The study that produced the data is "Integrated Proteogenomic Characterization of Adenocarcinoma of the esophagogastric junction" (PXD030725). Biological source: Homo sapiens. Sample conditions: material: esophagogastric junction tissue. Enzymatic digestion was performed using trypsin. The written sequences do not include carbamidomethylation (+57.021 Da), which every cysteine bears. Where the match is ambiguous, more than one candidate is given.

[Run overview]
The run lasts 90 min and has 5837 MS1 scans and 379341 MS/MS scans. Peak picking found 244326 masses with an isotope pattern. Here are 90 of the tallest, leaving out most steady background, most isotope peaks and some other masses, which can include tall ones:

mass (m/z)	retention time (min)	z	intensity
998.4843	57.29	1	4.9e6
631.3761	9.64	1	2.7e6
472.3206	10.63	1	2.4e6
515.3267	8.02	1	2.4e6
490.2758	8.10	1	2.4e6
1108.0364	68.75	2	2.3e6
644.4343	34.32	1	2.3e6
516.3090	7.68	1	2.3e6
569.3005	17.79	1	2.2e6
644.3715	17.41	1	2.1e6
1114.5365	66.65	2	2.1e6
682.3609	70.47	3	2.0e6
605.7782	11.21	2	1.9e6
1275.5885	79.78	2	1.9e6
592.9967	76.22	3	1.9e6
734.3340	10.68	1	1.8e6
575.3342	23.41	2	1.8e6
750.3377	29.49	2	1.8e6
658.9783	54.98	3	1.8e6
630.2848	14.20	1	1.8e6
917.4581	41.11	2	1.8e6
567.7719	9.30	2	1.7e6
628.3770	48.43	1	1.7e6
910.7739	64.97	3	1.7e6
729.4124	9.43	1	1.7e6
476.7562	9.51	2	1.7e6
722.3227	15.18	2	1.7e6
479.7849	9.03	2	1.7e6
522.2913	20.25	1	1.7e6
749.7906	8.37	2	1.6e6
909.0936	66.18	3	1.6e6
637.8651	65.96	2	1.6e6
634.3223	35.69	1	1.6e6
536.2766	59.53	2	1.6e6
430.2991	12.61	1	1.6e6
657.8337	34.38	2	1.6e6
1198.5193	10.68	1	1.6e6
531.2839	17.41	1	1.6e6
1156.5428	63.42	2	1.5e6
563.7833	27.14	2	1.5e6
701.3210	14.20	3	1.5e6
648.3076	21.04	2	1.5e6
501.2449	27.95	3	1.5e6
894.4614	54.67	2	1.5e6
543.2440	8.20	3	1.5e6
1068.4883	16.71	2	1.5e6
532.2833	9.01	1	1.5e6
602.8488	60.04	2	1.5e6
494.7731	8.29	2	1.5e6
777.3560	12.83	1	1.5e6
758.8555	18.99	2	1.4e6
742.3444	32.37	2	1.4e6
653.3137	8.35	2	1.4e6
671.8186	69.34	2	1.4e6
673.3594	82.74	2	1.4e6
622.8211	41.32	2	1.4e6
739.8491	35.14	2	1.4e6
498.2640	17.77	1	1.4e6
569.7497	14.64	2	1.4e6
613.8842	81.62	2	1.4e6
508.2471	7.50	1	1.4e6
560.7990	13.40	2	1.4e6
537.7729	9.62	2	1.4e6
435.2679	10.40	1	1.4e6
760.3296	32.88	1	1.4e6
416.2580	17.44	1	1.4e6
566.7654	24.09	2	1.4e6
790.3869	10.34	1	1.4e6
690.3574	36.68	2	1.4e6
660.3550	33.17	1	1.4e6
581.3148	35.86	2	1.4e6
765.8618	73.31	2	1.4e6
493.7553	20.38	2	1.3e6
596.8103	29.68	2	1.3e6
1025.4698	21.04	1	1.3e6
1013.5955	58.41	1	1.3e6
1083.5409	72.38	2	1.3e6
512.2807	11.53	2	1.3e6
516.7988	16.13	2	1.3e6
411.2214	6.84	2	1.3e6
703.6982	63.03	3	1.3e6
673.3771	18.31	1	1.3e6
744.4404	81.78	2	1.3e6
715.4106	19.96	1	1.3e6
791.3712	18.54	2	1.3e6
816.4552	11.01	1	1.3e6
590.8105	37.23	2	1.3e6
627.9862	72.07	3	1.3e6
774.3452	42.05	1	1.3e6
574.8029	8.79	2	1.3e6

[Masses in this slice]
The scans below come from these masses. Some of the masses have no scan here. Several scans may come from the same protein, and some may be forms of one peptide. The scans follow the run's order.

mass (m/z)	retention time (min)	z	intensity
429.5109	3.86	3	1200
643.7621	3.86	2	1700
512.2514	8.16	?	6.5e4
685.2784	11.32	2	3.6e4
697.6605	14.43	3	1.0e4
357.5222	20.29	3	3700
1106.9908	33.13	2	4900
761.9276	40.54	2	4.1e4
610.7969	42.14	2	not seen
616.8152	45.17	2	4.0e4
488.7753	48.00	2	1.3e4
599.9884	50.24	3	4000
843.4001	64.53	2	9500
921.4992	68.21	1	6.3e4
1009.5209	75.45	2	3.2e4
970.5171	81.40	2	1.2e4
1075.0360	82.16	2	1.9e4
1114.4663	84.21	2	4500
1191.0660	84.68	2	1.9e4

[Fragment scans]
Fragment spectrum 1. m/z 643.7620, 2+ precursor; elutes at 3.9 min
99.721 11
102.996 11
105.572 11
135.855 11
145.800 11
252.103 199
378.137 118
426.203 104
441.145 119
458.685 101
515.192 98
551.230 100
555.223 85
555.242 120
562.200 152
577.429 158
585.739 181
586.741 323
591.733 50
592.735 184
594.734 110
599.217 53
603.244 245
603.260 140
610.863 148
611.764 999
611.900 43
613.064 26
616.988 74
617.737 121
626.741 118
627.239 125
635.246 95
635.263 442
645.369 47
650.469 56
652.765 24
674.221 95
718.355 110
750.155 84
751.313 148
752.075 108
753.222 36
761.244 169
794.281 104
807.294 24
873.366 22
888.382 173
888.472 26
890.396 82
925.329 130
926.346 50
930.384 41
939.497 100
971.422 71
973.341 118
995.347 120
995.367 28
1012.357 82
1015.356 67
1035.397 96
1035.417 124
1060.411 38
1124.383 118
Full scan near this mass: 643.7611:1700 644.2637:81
Interpretation: NHM[Oxidation]HEEMSQK, 0.99
From: Sarcoplasmic/endoplasmic reticulum calcium ATPase 3 (ATP2A3, Q93084)
Fragment assignments: 888.382 y7; 1035.417 y8; 586.741 y9 2+; 794.281 b6; 925.329 b7; 1012.357 b8; 971.422 y8-CH4SO; 562.200 b9-NH3 2+; 611.764 precursor-CH4SO 2+; 635.246 precursor-NH3 2+

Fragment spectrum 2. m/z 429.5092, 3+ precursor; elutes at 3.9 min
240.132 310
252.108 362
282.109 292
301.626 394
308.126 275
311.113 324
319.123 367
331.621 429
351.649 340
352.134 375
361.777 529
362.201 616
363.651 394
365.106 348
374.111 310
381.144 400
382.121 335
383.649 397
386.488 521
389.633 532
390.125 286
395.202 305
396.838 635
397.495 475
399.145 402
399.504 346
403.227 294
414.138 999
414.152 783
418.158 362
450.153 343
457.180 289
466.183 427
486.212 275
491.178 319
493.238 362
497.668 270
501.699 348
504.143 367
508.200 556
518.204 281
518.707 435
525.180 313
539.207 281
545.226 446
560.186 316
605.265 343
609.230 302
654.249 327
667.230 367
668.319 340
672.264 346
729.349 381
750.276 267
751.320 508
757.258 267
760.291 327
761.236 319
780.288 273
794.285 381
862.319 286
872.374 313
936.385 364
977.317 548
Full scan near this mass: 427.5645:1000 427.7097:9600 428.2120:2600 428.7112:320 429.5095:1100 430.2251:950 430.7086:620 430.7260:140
Interpretation: NHM[Oxidation]HEEMSQK, 0.90
From: Sarcoplasmic/endoplasmic reticulum calcium ATPase 3 (ATP2A3, Q93084)
Fragment assignments: 362.201 y3; 493.238 y4; 751.320 y6; 518.204 y8 2+; 252.108 b2; 399.145 b3; 794.285 b6; 605.265 y5-NH3; 486.212 y8-CH4SO 2+; 382.121 b3-NH3; 497.668 b8-H2O 2+

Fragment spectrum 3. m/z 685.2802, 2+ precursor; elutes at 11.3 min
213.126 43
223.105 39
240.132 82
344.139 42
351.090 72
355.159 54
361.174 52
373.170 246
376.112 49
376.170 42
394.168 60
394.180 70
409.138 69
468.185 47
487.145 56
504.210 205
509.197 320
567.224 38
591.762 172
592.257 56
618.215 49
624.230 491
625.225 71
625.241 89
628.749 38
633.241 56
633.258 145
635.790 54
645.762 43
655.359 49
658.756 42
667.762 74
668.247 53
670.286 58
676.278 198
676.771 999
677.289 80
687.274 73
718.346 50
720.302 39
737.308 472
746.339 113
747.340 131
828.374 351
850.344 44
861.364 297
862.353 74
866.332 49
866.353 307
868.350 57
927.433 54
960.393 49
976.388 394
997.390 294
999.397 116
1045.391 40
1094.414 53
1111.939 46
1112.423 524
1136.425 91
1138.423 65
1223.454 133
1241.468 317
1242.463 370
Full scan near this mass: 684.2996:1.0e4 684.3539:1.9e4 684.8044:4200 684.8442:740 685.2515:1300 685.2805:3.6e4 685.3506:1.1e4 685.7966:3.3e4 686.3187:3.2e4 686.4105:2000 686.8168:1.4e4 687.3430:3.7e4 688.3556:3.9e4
Interpretation: KEDMELDDCSK, 0.99
From: Sarcoplasmic/endoplasmic reticulum calcium ATPase 3 (ATP2A3, Q93084)
Fragment assignments: 394.180 y3; 509.197 y4; 624.230 y5; 737.308 y6; 866.353 y7; 997.390 y8; 1112.423 y9; 1241.468 y10; 373.170 b3; 504.210 b4; 633.258 b5; 746.339 b6; 861.364 b7; 976.388 b8; 1136.425 b9; 1223.454 b10; 376.170 y3-H2O; 1094.414 y9-H2O; 240.132 b2-H2O; 355.159 b3-H2O; 718.346 a6; 676.278 precursor-H2O 2+; 676.771 precursor-NH3 2+; 1242.463 y10 iso1

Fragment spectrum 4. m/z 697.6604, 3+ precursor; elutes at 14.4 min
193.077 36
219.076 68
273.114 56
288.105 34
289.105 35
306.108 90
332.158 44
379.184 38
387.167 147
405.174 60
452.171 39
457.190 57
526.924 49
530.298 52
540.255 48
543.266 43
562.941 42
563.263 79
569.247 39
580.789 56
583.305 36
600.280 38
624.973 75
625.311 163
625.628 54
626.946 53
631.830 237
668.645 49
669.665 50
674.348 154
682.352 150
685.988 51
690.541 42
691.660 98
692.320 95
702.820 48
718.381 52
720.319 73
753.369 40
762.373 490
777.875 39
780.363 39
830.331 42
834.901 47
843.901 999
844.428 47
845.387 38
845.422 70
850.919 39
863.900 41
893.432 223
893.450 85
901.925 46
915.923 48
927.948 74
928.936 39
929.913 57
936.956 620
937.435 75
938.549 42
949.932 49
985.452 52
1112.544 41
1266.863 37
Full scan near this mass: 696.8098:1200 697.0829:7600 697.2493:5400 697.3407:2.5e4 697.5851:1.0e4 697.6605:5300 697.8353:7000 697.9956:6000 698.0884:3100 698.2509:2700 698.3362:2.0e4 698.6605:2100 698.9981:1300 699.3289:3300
Interpretation: SMSVYCTPTRPHPTGQGSK, 0.90
From: Sarcoplasmic/endoplasmic reticulum calcium ATPase 3 (ATP2A3, Q93084)
Fragment assignments: 674.348 y7; 583.305 y11 2+; 631.830 y12 2+; 682.352 y13 2+; 762.373 y14 2+; 843.901 y15 2+; 893.432 y16 2+; 936.956 y17 2+; 624.973 y17 3+; 668.645 y18 3+; 219.076 b2; 306.108 b3; 405.174 b4; 753.369 y14-H2O 2+; 834.901 y15-H2O 2+; 927.948 y17-H2O 2+; 288.105 b3-H2O; 387.167 b4-H2O; 691.660 precursor-H2O 3+; 625.311 y17 3+ iso1

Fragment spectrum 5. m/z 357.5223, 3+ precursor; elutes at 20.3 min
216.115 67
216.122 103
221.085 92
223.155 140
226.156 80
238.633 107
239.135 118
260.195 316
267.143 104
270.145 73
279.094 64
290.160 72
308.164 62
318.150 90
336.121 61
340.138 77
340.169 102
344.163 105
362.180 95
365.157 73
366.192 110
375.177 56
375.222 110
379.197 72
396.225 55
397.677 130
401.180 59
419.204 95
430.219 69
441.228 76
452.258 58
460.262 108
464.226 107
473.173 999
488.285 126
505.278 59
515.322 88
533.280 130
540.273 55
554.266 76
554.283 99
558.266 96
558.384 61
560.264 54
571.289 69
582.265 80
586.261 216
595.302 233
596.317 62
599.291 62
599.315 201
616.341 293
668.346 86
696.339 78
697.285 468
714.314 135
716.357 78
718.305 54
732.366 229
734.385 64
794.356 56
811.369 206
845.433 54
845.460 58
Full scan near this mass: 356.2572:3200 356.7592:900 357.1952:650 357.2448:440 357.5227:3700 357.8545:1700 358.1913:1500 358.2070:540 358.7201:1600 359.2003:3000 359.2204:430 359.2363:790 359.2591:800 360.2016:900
Interpretation: PQIHGYDLK, 0.98
From: Elongator complex protein 2 (ELP2, Q6IA86)
Fragment assignments: 260.195 y2; 375.222 y3; 595.302 y5; 732.366 y6; 845.433 y7; 238.633 b4 2+; 533.280 b5; 267.143 b5 2+; 696.339 b6; 811.369 b7; 397.677 b7-NH3 2+; 668.346 a6; 473.173 int(HGYD)

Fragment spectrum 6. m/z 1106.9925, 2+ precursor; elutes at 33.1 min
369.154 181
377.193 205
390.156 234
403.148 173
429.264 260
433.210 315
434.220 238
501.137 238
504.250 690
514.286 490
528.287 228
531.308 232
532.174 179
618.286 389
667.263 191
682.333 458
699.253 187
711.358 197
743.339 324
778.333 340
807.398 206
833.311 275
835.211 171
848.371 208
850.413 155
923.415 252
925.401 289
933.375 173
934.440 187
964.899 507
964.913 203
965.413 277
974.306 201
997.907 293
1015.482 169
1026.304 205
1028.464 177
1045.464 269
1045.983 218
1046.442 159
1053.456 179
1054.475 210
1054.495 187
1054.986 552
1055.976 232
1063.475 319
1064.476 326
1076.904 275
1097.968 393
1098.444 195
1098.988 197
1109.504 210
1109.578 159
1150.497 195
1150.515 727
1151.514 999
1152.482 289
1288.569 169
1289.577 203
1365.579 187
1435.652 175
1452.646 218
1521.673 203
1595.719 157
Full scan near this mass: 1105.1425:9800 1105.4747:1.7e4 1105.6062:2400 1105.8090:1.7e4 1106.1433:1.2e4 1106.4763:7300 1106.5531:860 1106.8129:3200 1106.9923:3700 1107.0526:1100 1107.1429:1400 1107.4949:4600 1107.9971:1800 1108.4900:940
Interpretation: SVVIDCSSSQPQFCNAGSNR, 0.99
From: Protein Njmu-R1 (C17orf75, Q9HAS0)
Fragment assignments: 433.210 y4; 504.250 y5; 618.286 y6; 778.333 y7; 925.401 y8; 1053.456 y9; 1150.497 y10; 1365.579 y12; 1452.646 y13; 514.286 b5; 848.371 b8; 1063.475 b10; 1288.569 b12; 1435.652 b13; 1521.673 y14-H2O; 1054.475 y19-H2O 2+; 743.339 b7-H2O; 1045.464 b10-H2O; 1046.442 b10-NH3; 1097.968 precursor-H2O 2+; 1064.476 b10 iso1; 1289.577 b12 iso1

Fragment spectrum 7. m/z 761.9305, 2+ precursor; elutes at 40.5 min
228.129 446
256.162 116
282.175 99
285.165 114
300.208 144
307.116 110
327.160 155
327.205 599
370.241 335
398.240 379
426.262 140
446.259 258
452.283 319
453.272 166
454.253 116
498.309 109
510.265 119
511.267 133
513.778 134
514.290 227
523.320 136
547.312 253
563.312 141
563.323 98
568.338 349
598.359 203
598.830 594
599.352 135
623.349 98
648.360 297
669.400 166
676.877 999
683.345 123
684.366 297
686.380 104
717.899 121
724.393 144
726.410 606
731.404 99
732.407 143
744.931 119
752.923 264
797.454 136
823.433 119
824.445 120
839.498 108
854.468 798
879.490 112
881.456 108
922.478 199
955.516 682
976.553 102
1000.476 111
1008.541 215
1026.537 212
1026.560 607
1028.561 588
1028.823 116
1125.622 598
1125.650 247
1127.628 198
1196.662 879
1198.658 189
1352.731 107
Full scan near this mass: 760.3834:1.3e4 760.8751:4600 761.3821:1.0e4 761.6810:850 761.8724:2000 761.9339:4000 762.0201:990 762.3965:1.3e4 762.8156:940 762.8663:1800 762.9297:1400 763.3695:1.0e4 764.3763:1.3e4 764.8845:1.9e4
Interpretation: AVGVAVATGLHTELGK, 0.99
From: Sarcoplasmic/endoplasmic reticulum calcium ATPase 3 (ATP2A3, Q93084)
Fragment assignments: 446.259 y4; 547.312 y5; 684.366 y6; 797.454 y7; 854.468 y8; 955.516 y9; 1026.560 y10; 513.778 y10 2+; 1125.622 y11; 563.312 y11 2+; 1196.662 y12; 598.830 y12 2+; 648.360 y13 2+; 1352.731 y14; 676.877 y14 2+; 327.205 b4; 398.240 b5; 568.338 b7; 669.400 b8; 726.410 b9; 839.498 b10; 976.553 b11; 1008.541 y10-H2O; 717.899 y15-NH3 2+; 370.241 a5; 752.923 precursor-H2O 2+; 256.162 int(VGV)

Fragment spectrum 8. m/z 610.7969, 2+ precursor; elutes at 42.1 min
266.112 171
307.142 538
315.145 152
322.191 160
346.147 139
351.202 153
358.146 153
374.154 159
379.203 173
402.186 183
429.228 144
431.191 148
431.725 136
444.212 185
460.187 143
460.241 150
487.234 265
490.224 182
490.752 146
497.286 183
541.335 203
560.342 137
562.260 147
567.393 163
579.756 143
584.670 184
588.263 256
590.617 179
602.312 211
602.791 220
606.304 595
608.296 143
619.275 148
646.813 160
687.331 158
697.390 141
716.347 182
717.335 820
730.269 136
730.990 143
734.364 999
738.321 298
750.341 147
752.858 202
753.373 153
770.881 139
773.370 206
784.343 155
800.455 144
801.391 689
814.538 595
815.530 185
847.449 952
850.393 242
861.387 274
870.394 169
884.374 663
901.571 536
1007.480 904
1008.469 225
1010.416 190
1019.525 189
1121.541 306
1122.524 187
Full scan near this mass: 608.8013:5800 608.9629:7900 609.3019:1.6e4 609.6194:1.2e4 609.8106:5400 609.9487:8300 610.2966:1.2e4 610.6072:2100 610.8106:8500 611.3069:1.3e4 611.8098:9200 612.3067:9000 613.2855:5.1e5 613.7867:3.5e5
Interpretation: VNCIQWICK, 0.99
From: Elongator complex protein 2 (ELP2, Q6IA86)
Fragment assignments: 307.142 y2; 606.304 y4; 734.364 y5; 847.449 y6; 1007.480 y7; 374.154 b3; 487.234 b4; 717.335 y5-NH3; 784.343 b6-NH3; 588.263 int(CIQW)

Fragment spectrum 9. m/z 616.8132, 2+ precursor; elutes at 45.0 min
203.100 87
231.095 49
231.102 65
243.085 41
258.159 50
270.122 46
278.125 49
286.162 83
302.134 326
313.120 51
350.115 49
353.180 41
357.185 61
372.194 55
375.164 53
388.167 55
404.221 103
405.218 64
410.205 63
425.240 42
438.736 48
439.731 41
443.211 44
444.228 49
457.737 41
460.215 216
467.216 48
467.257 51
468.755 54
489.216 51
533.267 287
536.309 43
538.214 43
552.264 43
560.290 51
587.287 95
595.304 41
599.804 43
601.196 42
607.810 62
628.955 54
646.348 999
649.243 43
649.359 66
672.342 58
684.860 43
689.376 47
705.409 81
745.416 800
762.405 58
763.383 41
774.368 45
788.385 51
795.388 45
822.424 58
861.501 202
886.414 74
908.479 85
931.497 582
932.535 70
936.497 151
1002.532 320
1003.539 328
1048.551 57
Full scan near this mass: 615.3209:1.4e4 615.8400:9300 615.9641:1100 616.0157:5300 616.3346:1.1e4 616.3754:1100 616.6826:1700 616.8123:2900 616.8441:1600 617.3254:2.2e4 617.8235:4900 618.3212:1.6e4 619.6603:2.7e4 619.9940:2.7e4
Interpretation: TEAWVLETAGR, 0.99
From: Secernin-2 (SCRN2, Q96FV2)
Fragment assignments: 404.221 y4; 533.267 y5; 646.348 y6; 745.416 y7; 931.497 y8; 1002.532 y9; 231.095 b2; 302.134 b3; 587.287 b5; 457.737 y8-NH3 2+; 203.100 a2; 607.810 precursor-H2O 2+; 1003.539 y9 iso1

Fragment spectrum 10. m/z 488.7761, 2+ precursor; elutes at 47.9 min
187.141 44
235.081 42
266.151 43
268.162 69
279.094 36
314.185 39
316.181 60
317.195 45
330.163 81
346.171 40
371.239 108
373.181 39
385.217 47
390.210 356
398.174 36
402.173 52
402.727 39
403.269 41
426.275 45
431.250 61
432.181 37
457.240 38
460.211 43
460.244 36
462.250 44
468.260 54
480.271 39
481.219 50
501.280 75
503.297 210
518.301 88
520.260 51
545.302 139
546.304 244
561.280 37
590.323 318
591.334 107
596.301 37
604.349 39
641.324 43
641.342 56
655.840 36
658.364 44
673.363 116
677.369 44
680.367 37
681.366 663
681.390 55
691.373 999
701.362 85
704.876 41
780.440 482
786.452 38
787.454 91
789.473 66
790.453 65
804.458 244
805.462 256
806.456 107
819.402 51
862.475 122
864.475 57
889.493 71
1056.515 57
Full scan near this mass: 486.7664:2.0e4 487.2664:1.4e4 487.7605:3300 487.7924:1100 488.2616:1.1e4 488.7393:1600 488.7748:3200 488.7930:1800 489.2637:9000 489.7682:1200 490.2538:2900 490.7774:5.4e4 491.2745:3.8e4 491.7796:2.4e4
Interpretation: ATITSLWGK, 0.99
From: Hemoglobin subunit gamma-2 (HBG2, P69892) (or a close relative)
Fragment assignments: 390.210 y3; 503.297 y4; 590.323 y5; 691.373 y6; 804.458 y7; 402.727 y7 2+; 373.181 y3-NH3; 673.363 y6-H2O; 786.452 y7-H2O; 268.162 b3-H2O

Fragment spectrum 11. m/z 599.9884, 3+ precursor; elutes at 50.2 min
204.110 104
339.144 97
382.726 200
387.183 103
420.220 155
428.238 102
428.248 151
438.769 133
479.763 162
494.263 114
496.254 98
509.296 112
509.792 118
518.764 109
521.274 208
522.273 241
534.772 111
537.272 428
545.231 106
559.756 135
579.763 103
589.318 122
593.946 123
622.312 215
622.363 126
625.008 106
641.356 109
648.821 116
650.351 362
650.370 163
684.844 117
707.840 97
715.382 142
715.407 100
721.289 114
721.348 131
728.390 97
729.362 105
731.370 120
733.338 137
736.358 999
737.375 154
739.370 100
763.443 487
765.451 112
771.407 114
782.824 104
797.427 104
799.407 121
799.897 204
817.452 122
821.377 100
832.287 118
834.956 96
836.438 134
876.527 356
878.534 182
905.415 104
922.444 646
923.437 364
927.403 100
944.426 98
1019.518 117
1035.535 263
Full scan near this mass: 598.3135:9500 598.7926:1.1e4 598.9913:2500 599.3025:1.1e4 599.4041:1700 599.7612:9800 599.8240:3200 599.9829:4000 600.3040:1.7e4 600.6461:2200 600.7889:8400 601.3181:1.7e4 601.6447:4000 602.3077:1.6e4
Interpretation: KEHAAIILWNTTSWK, 0.99
From: Elongator complex protein 2 (ELP2, Q6IA86)
Fragment assignments: 420.220 y3; 521.274 y4; 622.312 y5; 736.358 y6; 922.444 y7; 1035.535 y8; 537.272 b5; 650.370 b6; 763.443 b7; 876.527 b8; 438.769 b8 2+; 905.415 y7-NH3; 622.363 a6

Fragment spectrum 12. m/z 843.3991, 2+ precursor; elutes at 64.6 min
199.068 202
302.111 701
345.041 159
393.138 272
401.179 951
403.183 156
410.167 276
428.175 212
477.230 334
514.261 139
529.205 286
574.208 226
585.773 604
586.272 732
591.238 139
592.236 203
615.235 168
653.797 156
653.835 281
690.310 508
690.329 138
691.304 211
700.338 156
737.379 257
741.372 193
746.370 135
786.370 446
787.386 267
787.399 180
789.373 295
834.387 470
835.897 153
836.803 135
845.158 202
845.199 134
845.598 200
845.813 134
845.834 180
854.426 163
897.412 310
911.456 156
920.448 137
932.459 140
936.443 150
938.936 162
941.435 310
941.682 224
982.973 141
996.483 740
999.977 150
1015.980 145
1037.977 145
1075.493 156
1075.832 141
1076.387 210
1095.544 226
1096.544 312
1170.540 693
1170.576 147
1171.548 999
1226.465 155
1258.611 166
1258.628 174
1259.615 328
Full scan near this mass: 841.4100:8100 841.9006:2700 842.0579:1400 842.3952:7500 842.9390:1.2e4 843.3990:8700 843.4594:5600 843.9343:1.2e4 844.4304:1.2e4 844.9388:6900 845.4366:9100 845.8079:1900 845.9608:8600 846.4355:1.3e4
Interpretation: NPSEYVVCFLGGSEK, 0.99
From: Protein Njmu-R1 (C17orf75, Q9HAS0)
Fragment assignments: 477.230 y5; 737.379 y7; 897.412 y8; 996.483 y9; 1095.544 y10; 1258.611 y11; 786.370 y14 2+; 428.175 b4; 591.238 b5; 690.310 b6; 789.373 b7; 403.183 y4-NH3; 410.167 b4-H2O; 574.208 b5-NH3; 834.387 precursor-H2O 2+

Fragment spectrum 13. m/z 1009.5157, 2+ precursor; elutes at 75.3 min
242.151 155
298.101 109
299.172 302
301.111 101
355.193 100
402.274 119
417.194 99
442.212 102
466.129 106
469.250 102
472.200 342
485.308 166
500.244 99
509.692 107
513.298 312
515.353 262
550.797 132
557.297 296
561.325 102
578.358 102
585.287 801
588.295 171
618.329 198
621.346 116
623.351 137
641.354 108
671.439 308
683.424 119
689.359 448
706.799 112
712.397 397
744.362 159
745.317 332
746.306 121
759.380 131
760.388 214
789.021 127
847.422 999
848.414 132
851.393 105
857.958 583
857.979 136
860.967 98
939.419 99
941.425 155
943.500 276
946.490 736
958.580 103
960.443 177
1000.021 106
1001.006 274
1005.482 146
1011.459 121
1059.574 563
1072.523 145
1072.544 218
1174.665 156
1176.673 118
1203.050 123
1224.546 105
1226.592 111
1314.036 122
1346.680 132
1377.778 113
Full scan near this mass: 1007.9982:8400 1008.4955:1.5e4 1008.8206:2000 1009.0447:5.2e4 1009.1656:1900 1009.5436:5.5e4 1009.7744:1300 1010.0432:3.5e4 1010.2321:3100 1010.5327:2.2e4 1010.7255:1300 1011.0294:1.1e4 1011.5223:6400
Interpretation: TSDPALCTLIVSAAADSAVR, 0.99
From: Elongator complex protein 2 (ELP2, Q6IA86)
Fragment assignments: 618.329 y6; 689.359 y7; 760.388 y8; 847.422 y9; 946.490 y10; 1059.574 y11; 857.958 y17 2+; 472.200 b5; 585.287 b6; 745.317 b7; 1072.544 b10; 941.425 b9-H2O; 1001.006 precursor-NH3 2+; 442.212 int(PALC)
Likely co-fragmented peptide: AVQLTQAMDTSTVGVLLAAK, 2+, precursor 1009.05. Ions: 299.172 b3; 513.298 b5; 515.353 y5; 641.354 b6; 671.439 y7; 712.397 b7; 1174.665 y12

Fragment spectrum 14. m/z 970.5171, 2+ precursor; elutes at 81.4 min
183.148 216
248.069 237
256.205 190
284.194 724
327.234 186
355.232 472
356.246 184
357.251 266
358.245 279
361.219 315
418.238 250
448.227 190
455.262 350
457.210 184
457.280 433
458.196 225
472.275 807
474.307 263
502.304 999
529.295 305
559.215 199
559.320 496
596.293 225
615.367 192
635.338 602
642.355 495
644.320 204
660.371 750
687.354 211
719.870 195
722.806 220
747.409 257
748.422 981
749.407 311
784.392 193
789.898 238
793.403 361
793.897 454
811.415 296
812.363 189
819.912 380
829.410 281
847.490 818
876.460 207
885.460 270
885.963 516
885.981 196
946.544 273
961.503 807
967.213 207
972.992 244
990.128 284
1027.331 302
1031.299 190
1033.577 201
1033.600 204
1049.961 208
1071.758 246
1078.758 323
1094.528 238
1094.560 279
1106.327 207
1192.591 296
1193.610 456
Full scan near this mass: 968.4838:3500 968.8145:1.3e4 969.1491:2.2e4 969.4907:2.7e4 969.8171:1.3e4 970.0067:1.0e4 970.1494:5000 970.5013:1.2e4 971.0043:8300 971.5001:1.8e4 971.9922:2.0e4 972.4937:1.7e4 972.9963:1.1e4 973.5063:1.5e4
Interpretation: GLLAFGTSCSVVLYDPLK, 0.99
From: Elongator complex protein 2 (ELP2, Q6IA86)
Fragment assignments: 357.251 y3; 472.275 y4; 635.338 y5; 748.422 y6; 847.490 y7; 946.544 y8; 1033.600 y9; 1193.610 y10; 719.870 y13 2+; 793.403 y14 2+; 885.460 y16 2+; 284.194 b3; 355.232 b4; 502.304 b5; 559.320 b6; 660.371 b7; 747.409 b8; 1192.591 b12; 784.392 y14-H2O 2+; 819.912 y15-H2O 2+; 876.460 y16-H2O 2+; 642.355 b7-H2O; 256.205 a3; 474.307 a5; 961.503 precursor-H2O 2+; 248.069 int(SC); 885.963 y16 2+ iso1

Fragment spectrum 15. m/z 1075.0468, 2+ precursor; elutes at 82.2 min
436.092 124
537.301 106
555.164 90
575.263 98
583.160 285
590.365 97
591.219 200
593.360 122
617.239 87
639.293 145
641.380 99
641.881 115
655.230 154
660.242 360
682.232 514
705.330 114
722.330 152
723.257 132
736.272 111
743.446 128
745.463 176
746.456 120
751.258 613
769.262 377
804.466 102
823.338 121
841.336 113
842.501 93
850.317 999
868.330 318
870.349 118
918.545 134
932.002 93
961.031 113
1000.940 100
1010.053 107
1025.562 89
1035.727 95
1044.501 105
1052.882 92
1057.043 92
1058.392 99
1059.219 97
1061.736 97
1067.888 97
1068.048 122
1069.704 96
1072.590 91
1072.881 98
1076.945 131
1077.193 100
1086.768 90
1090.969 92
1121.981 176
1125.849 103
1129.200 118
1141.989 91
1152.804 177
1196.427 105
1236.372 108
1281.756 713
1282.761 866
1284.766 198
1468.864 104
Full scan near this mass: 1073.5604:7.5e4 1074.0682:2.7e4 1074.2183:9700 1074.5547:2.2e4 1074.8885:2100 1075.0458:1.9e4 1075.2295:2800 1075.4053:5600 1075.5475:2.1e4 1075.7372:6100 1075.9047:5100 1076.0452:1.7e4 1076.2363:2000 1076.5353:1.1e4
Interpretation: CDCFVSVPPASAIPAVIFAK, 0.80
From: Secernin-2 (SCRN2, Q96FV2), if the peptide is right
Fragment assignments: 745.463 y7; 1281.756 y13; 641.380 y13 2+; 436.092 b3; 583.160 b4; 682.232 b5; 769.262 b6; 868.330 b7; 751.258 b6-H2O; 850.317 b7-H2O; 555.164 a4; 537.301 int(PPASAI); 641.881 y13 2+ iso1; 1282.761 y13 iso1

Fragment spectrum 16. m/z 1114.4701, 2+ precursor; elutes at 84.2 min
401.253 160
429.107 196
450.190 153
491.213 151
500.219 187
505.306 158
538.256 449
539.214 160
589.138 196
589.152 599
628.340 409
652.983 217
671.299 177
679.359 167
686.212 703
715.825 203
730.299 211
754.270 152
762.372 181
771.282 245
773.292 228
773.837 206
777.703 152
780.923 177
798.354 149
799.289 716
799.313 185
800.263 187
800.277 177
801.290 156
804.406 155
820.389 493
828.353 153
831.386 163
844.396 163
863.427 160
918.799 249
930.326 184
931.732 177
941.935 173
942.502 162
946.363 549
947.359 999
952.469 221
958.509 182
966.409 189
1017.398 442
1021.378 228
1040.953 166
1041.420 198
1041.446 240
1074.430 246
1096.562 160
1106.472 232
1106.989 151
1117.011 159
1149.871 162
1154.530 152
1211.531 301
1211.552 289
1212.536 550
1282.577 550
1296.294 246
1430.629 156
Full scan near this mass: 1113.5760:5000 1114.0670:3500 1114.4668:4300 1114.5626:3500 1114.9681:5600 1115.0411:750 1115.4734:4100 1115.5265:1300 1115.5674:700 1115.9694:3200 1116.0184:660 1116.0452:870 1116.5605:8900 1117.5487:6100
Interpretation: CSEDN[Ammonia-loss]PLFAGIDCEVFESR, 0.35
From: Sarcoplasmic/endoplasmic reticulum calcium ATPase 3 (ATP2A3, Q93084), if the peptide is right
Fragment assignments: 538.256 y4; 1041.420 y8; 1154.530 y9; 1211.531 y10; 1282.577 y11; 820.389 y14 2+; 589.152 b5; 686.212 b6; 799.289 b7; 946.363 b8; 1017.398 b9; 1074.430 b10

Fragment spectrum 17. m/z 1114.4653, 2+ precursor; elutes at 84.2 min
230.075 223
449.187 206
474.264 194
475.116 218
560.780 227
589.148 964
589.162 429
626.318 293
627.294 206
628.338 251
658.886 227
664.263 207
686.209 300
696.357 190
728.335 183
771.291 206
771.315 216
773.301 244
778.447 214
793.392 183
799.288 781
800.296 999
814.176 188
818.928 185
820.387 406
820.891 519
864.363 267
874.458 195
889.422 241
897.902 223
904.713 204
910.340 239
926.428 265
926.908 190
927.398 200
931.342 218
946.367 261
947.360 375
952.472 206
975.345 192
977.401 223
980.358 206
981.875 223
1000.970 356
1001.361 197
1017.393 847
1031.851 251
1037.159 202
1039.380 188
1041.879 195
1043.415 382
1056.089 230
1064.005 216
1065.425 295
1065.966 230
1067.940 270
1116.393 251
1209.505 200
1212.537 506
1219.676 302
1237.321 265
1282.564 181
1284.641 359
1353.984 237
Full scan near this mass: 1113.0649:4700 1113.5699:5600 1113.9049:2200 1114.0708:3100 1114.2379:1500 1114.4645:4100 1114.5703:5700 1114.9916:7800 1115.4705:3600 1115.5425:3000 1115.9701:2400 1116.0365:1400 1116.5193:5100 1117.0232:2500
Interpretation: unassigned

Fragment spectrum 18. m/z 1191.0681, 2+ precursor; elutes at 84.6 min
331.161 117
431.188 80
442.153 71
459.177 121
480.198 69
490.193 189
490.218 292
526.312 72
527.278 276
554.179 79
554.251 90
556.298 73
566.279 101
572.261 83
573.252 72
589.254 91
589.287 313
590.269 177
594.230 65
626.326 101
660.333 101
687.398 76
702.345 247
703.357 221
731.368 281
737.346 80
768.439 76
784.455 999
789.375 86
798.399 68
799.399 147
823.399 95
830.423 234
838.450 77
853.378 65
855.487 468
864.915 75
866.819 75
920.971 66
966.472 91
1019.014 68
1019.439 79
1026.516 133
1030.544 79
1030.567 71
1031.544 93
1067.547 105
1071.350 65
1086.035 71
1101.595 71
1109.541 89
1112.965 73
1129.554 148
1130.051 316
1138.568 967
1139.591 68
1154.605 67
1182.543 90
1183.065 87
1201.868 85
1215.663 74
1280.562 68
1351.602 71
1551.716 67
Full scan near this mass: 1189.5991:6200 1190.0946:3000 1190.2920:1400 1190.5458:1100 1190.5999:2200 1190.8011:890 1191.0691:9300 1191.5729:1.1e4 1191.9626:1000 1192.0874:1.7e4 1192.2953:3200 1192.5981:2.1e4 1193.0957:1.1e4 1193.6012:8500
Interpretation: SAAEMVLSDDNFASIVAAVEEGR, 0.99
From: Sarcoplasmic/endoplasmic reticulum calcium ATPase 3 (ATP2A3, Q93084)
Fragment assignments: 490.218 y4; 589.287 y5; 660.333 y6; 731.368 y7; 830.423 y8; 1030.544 y10; 1101.595 y11; 490.193 b5; 589.254 b6; 702.345 b7; 789.375 b8; 1019.439 b10; 1280.562 b12; 1351.602 b13; 1551.716 b15; 572.261 y5-NH3; 1138.568 y22-H2O 2+; 1182.543 precursor-NH3 2+; 1031.544 y10 iso1

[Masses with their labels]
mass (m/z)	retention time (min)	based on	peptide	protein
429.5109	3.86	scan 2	NHM[Oxidation]HEEMSQK	ATP2A3
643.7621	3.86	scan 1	NHM[Oxidation]HEEMSQK	ATP2A3
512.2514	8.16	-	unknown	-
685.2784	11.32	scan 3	KEDMELDDCSK	ATP2A3
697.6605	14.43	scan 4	SMSVYCTPTRPHPTGQGSK	ATP2A3
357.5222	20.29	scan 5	PQIHGYDLK	ELP2
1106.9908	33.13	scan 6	SVVIDCSSSQPQFCNAGSNR	C17orf75
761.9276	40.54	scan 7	AVGVAVATGLHTELGK	ATP2A3
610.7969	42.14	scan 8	VNCIQWICK	ELP2
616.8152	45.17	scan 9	TEAWVLETAGR	SCRN2
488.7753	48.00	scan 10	ATITSLWGK	HBG2 (or a close relative)
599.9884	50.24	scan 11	KEHAAIILWNTTSWK	ELP2
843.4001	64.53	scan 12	NPSEYVVCFLGGSEK	C17orf75
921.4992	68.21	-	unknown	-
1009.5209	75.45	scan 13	TSDPALCTLIVSAAADSAVR	ELP2
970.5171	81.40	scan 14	GLLAFGTSCSVVLYDPLK	ELP2
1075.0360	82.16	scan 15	CDCFVSVPPASAIPAVIFAK (uncertain)	SCRN2, if the peptide is right
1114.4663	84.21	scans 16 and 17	CSEDN[Ammonia-loss]PLFAGIDCEVFESR (only a guess)	ATP2A3, if the peptide is right
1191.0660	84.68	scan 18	SAAEMVLSDDNFASIVAAVEEGR	ATP2A3

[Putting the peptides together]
- Scans 1, 2, 3, 4, 7 and 18: 5 peptides of Sarcoplasmic/endoplasmic reticulum calcium ATPase 3 (ATP2A3, Q93084). These scans cover residues 219-234, 493-511, 573-583, 729-751 and 990-999 of its 999 residues. Scan 16 may belong here too.
- Scans 5, 8, 11, 13 and 14: 5 peptides of Elongator complex protein 2 (ELP2, Q6IA86). These scans cover residues 30-47, 61-69, 121-140, 434-442 and 591-605 of its 826 residues.
- Scans 6 and 12: 2 peptides of Protein Njmu-R1 (C17orf75, Q9HAS0). These scans cover residues 146-160 and 275-294 of its 396 residues.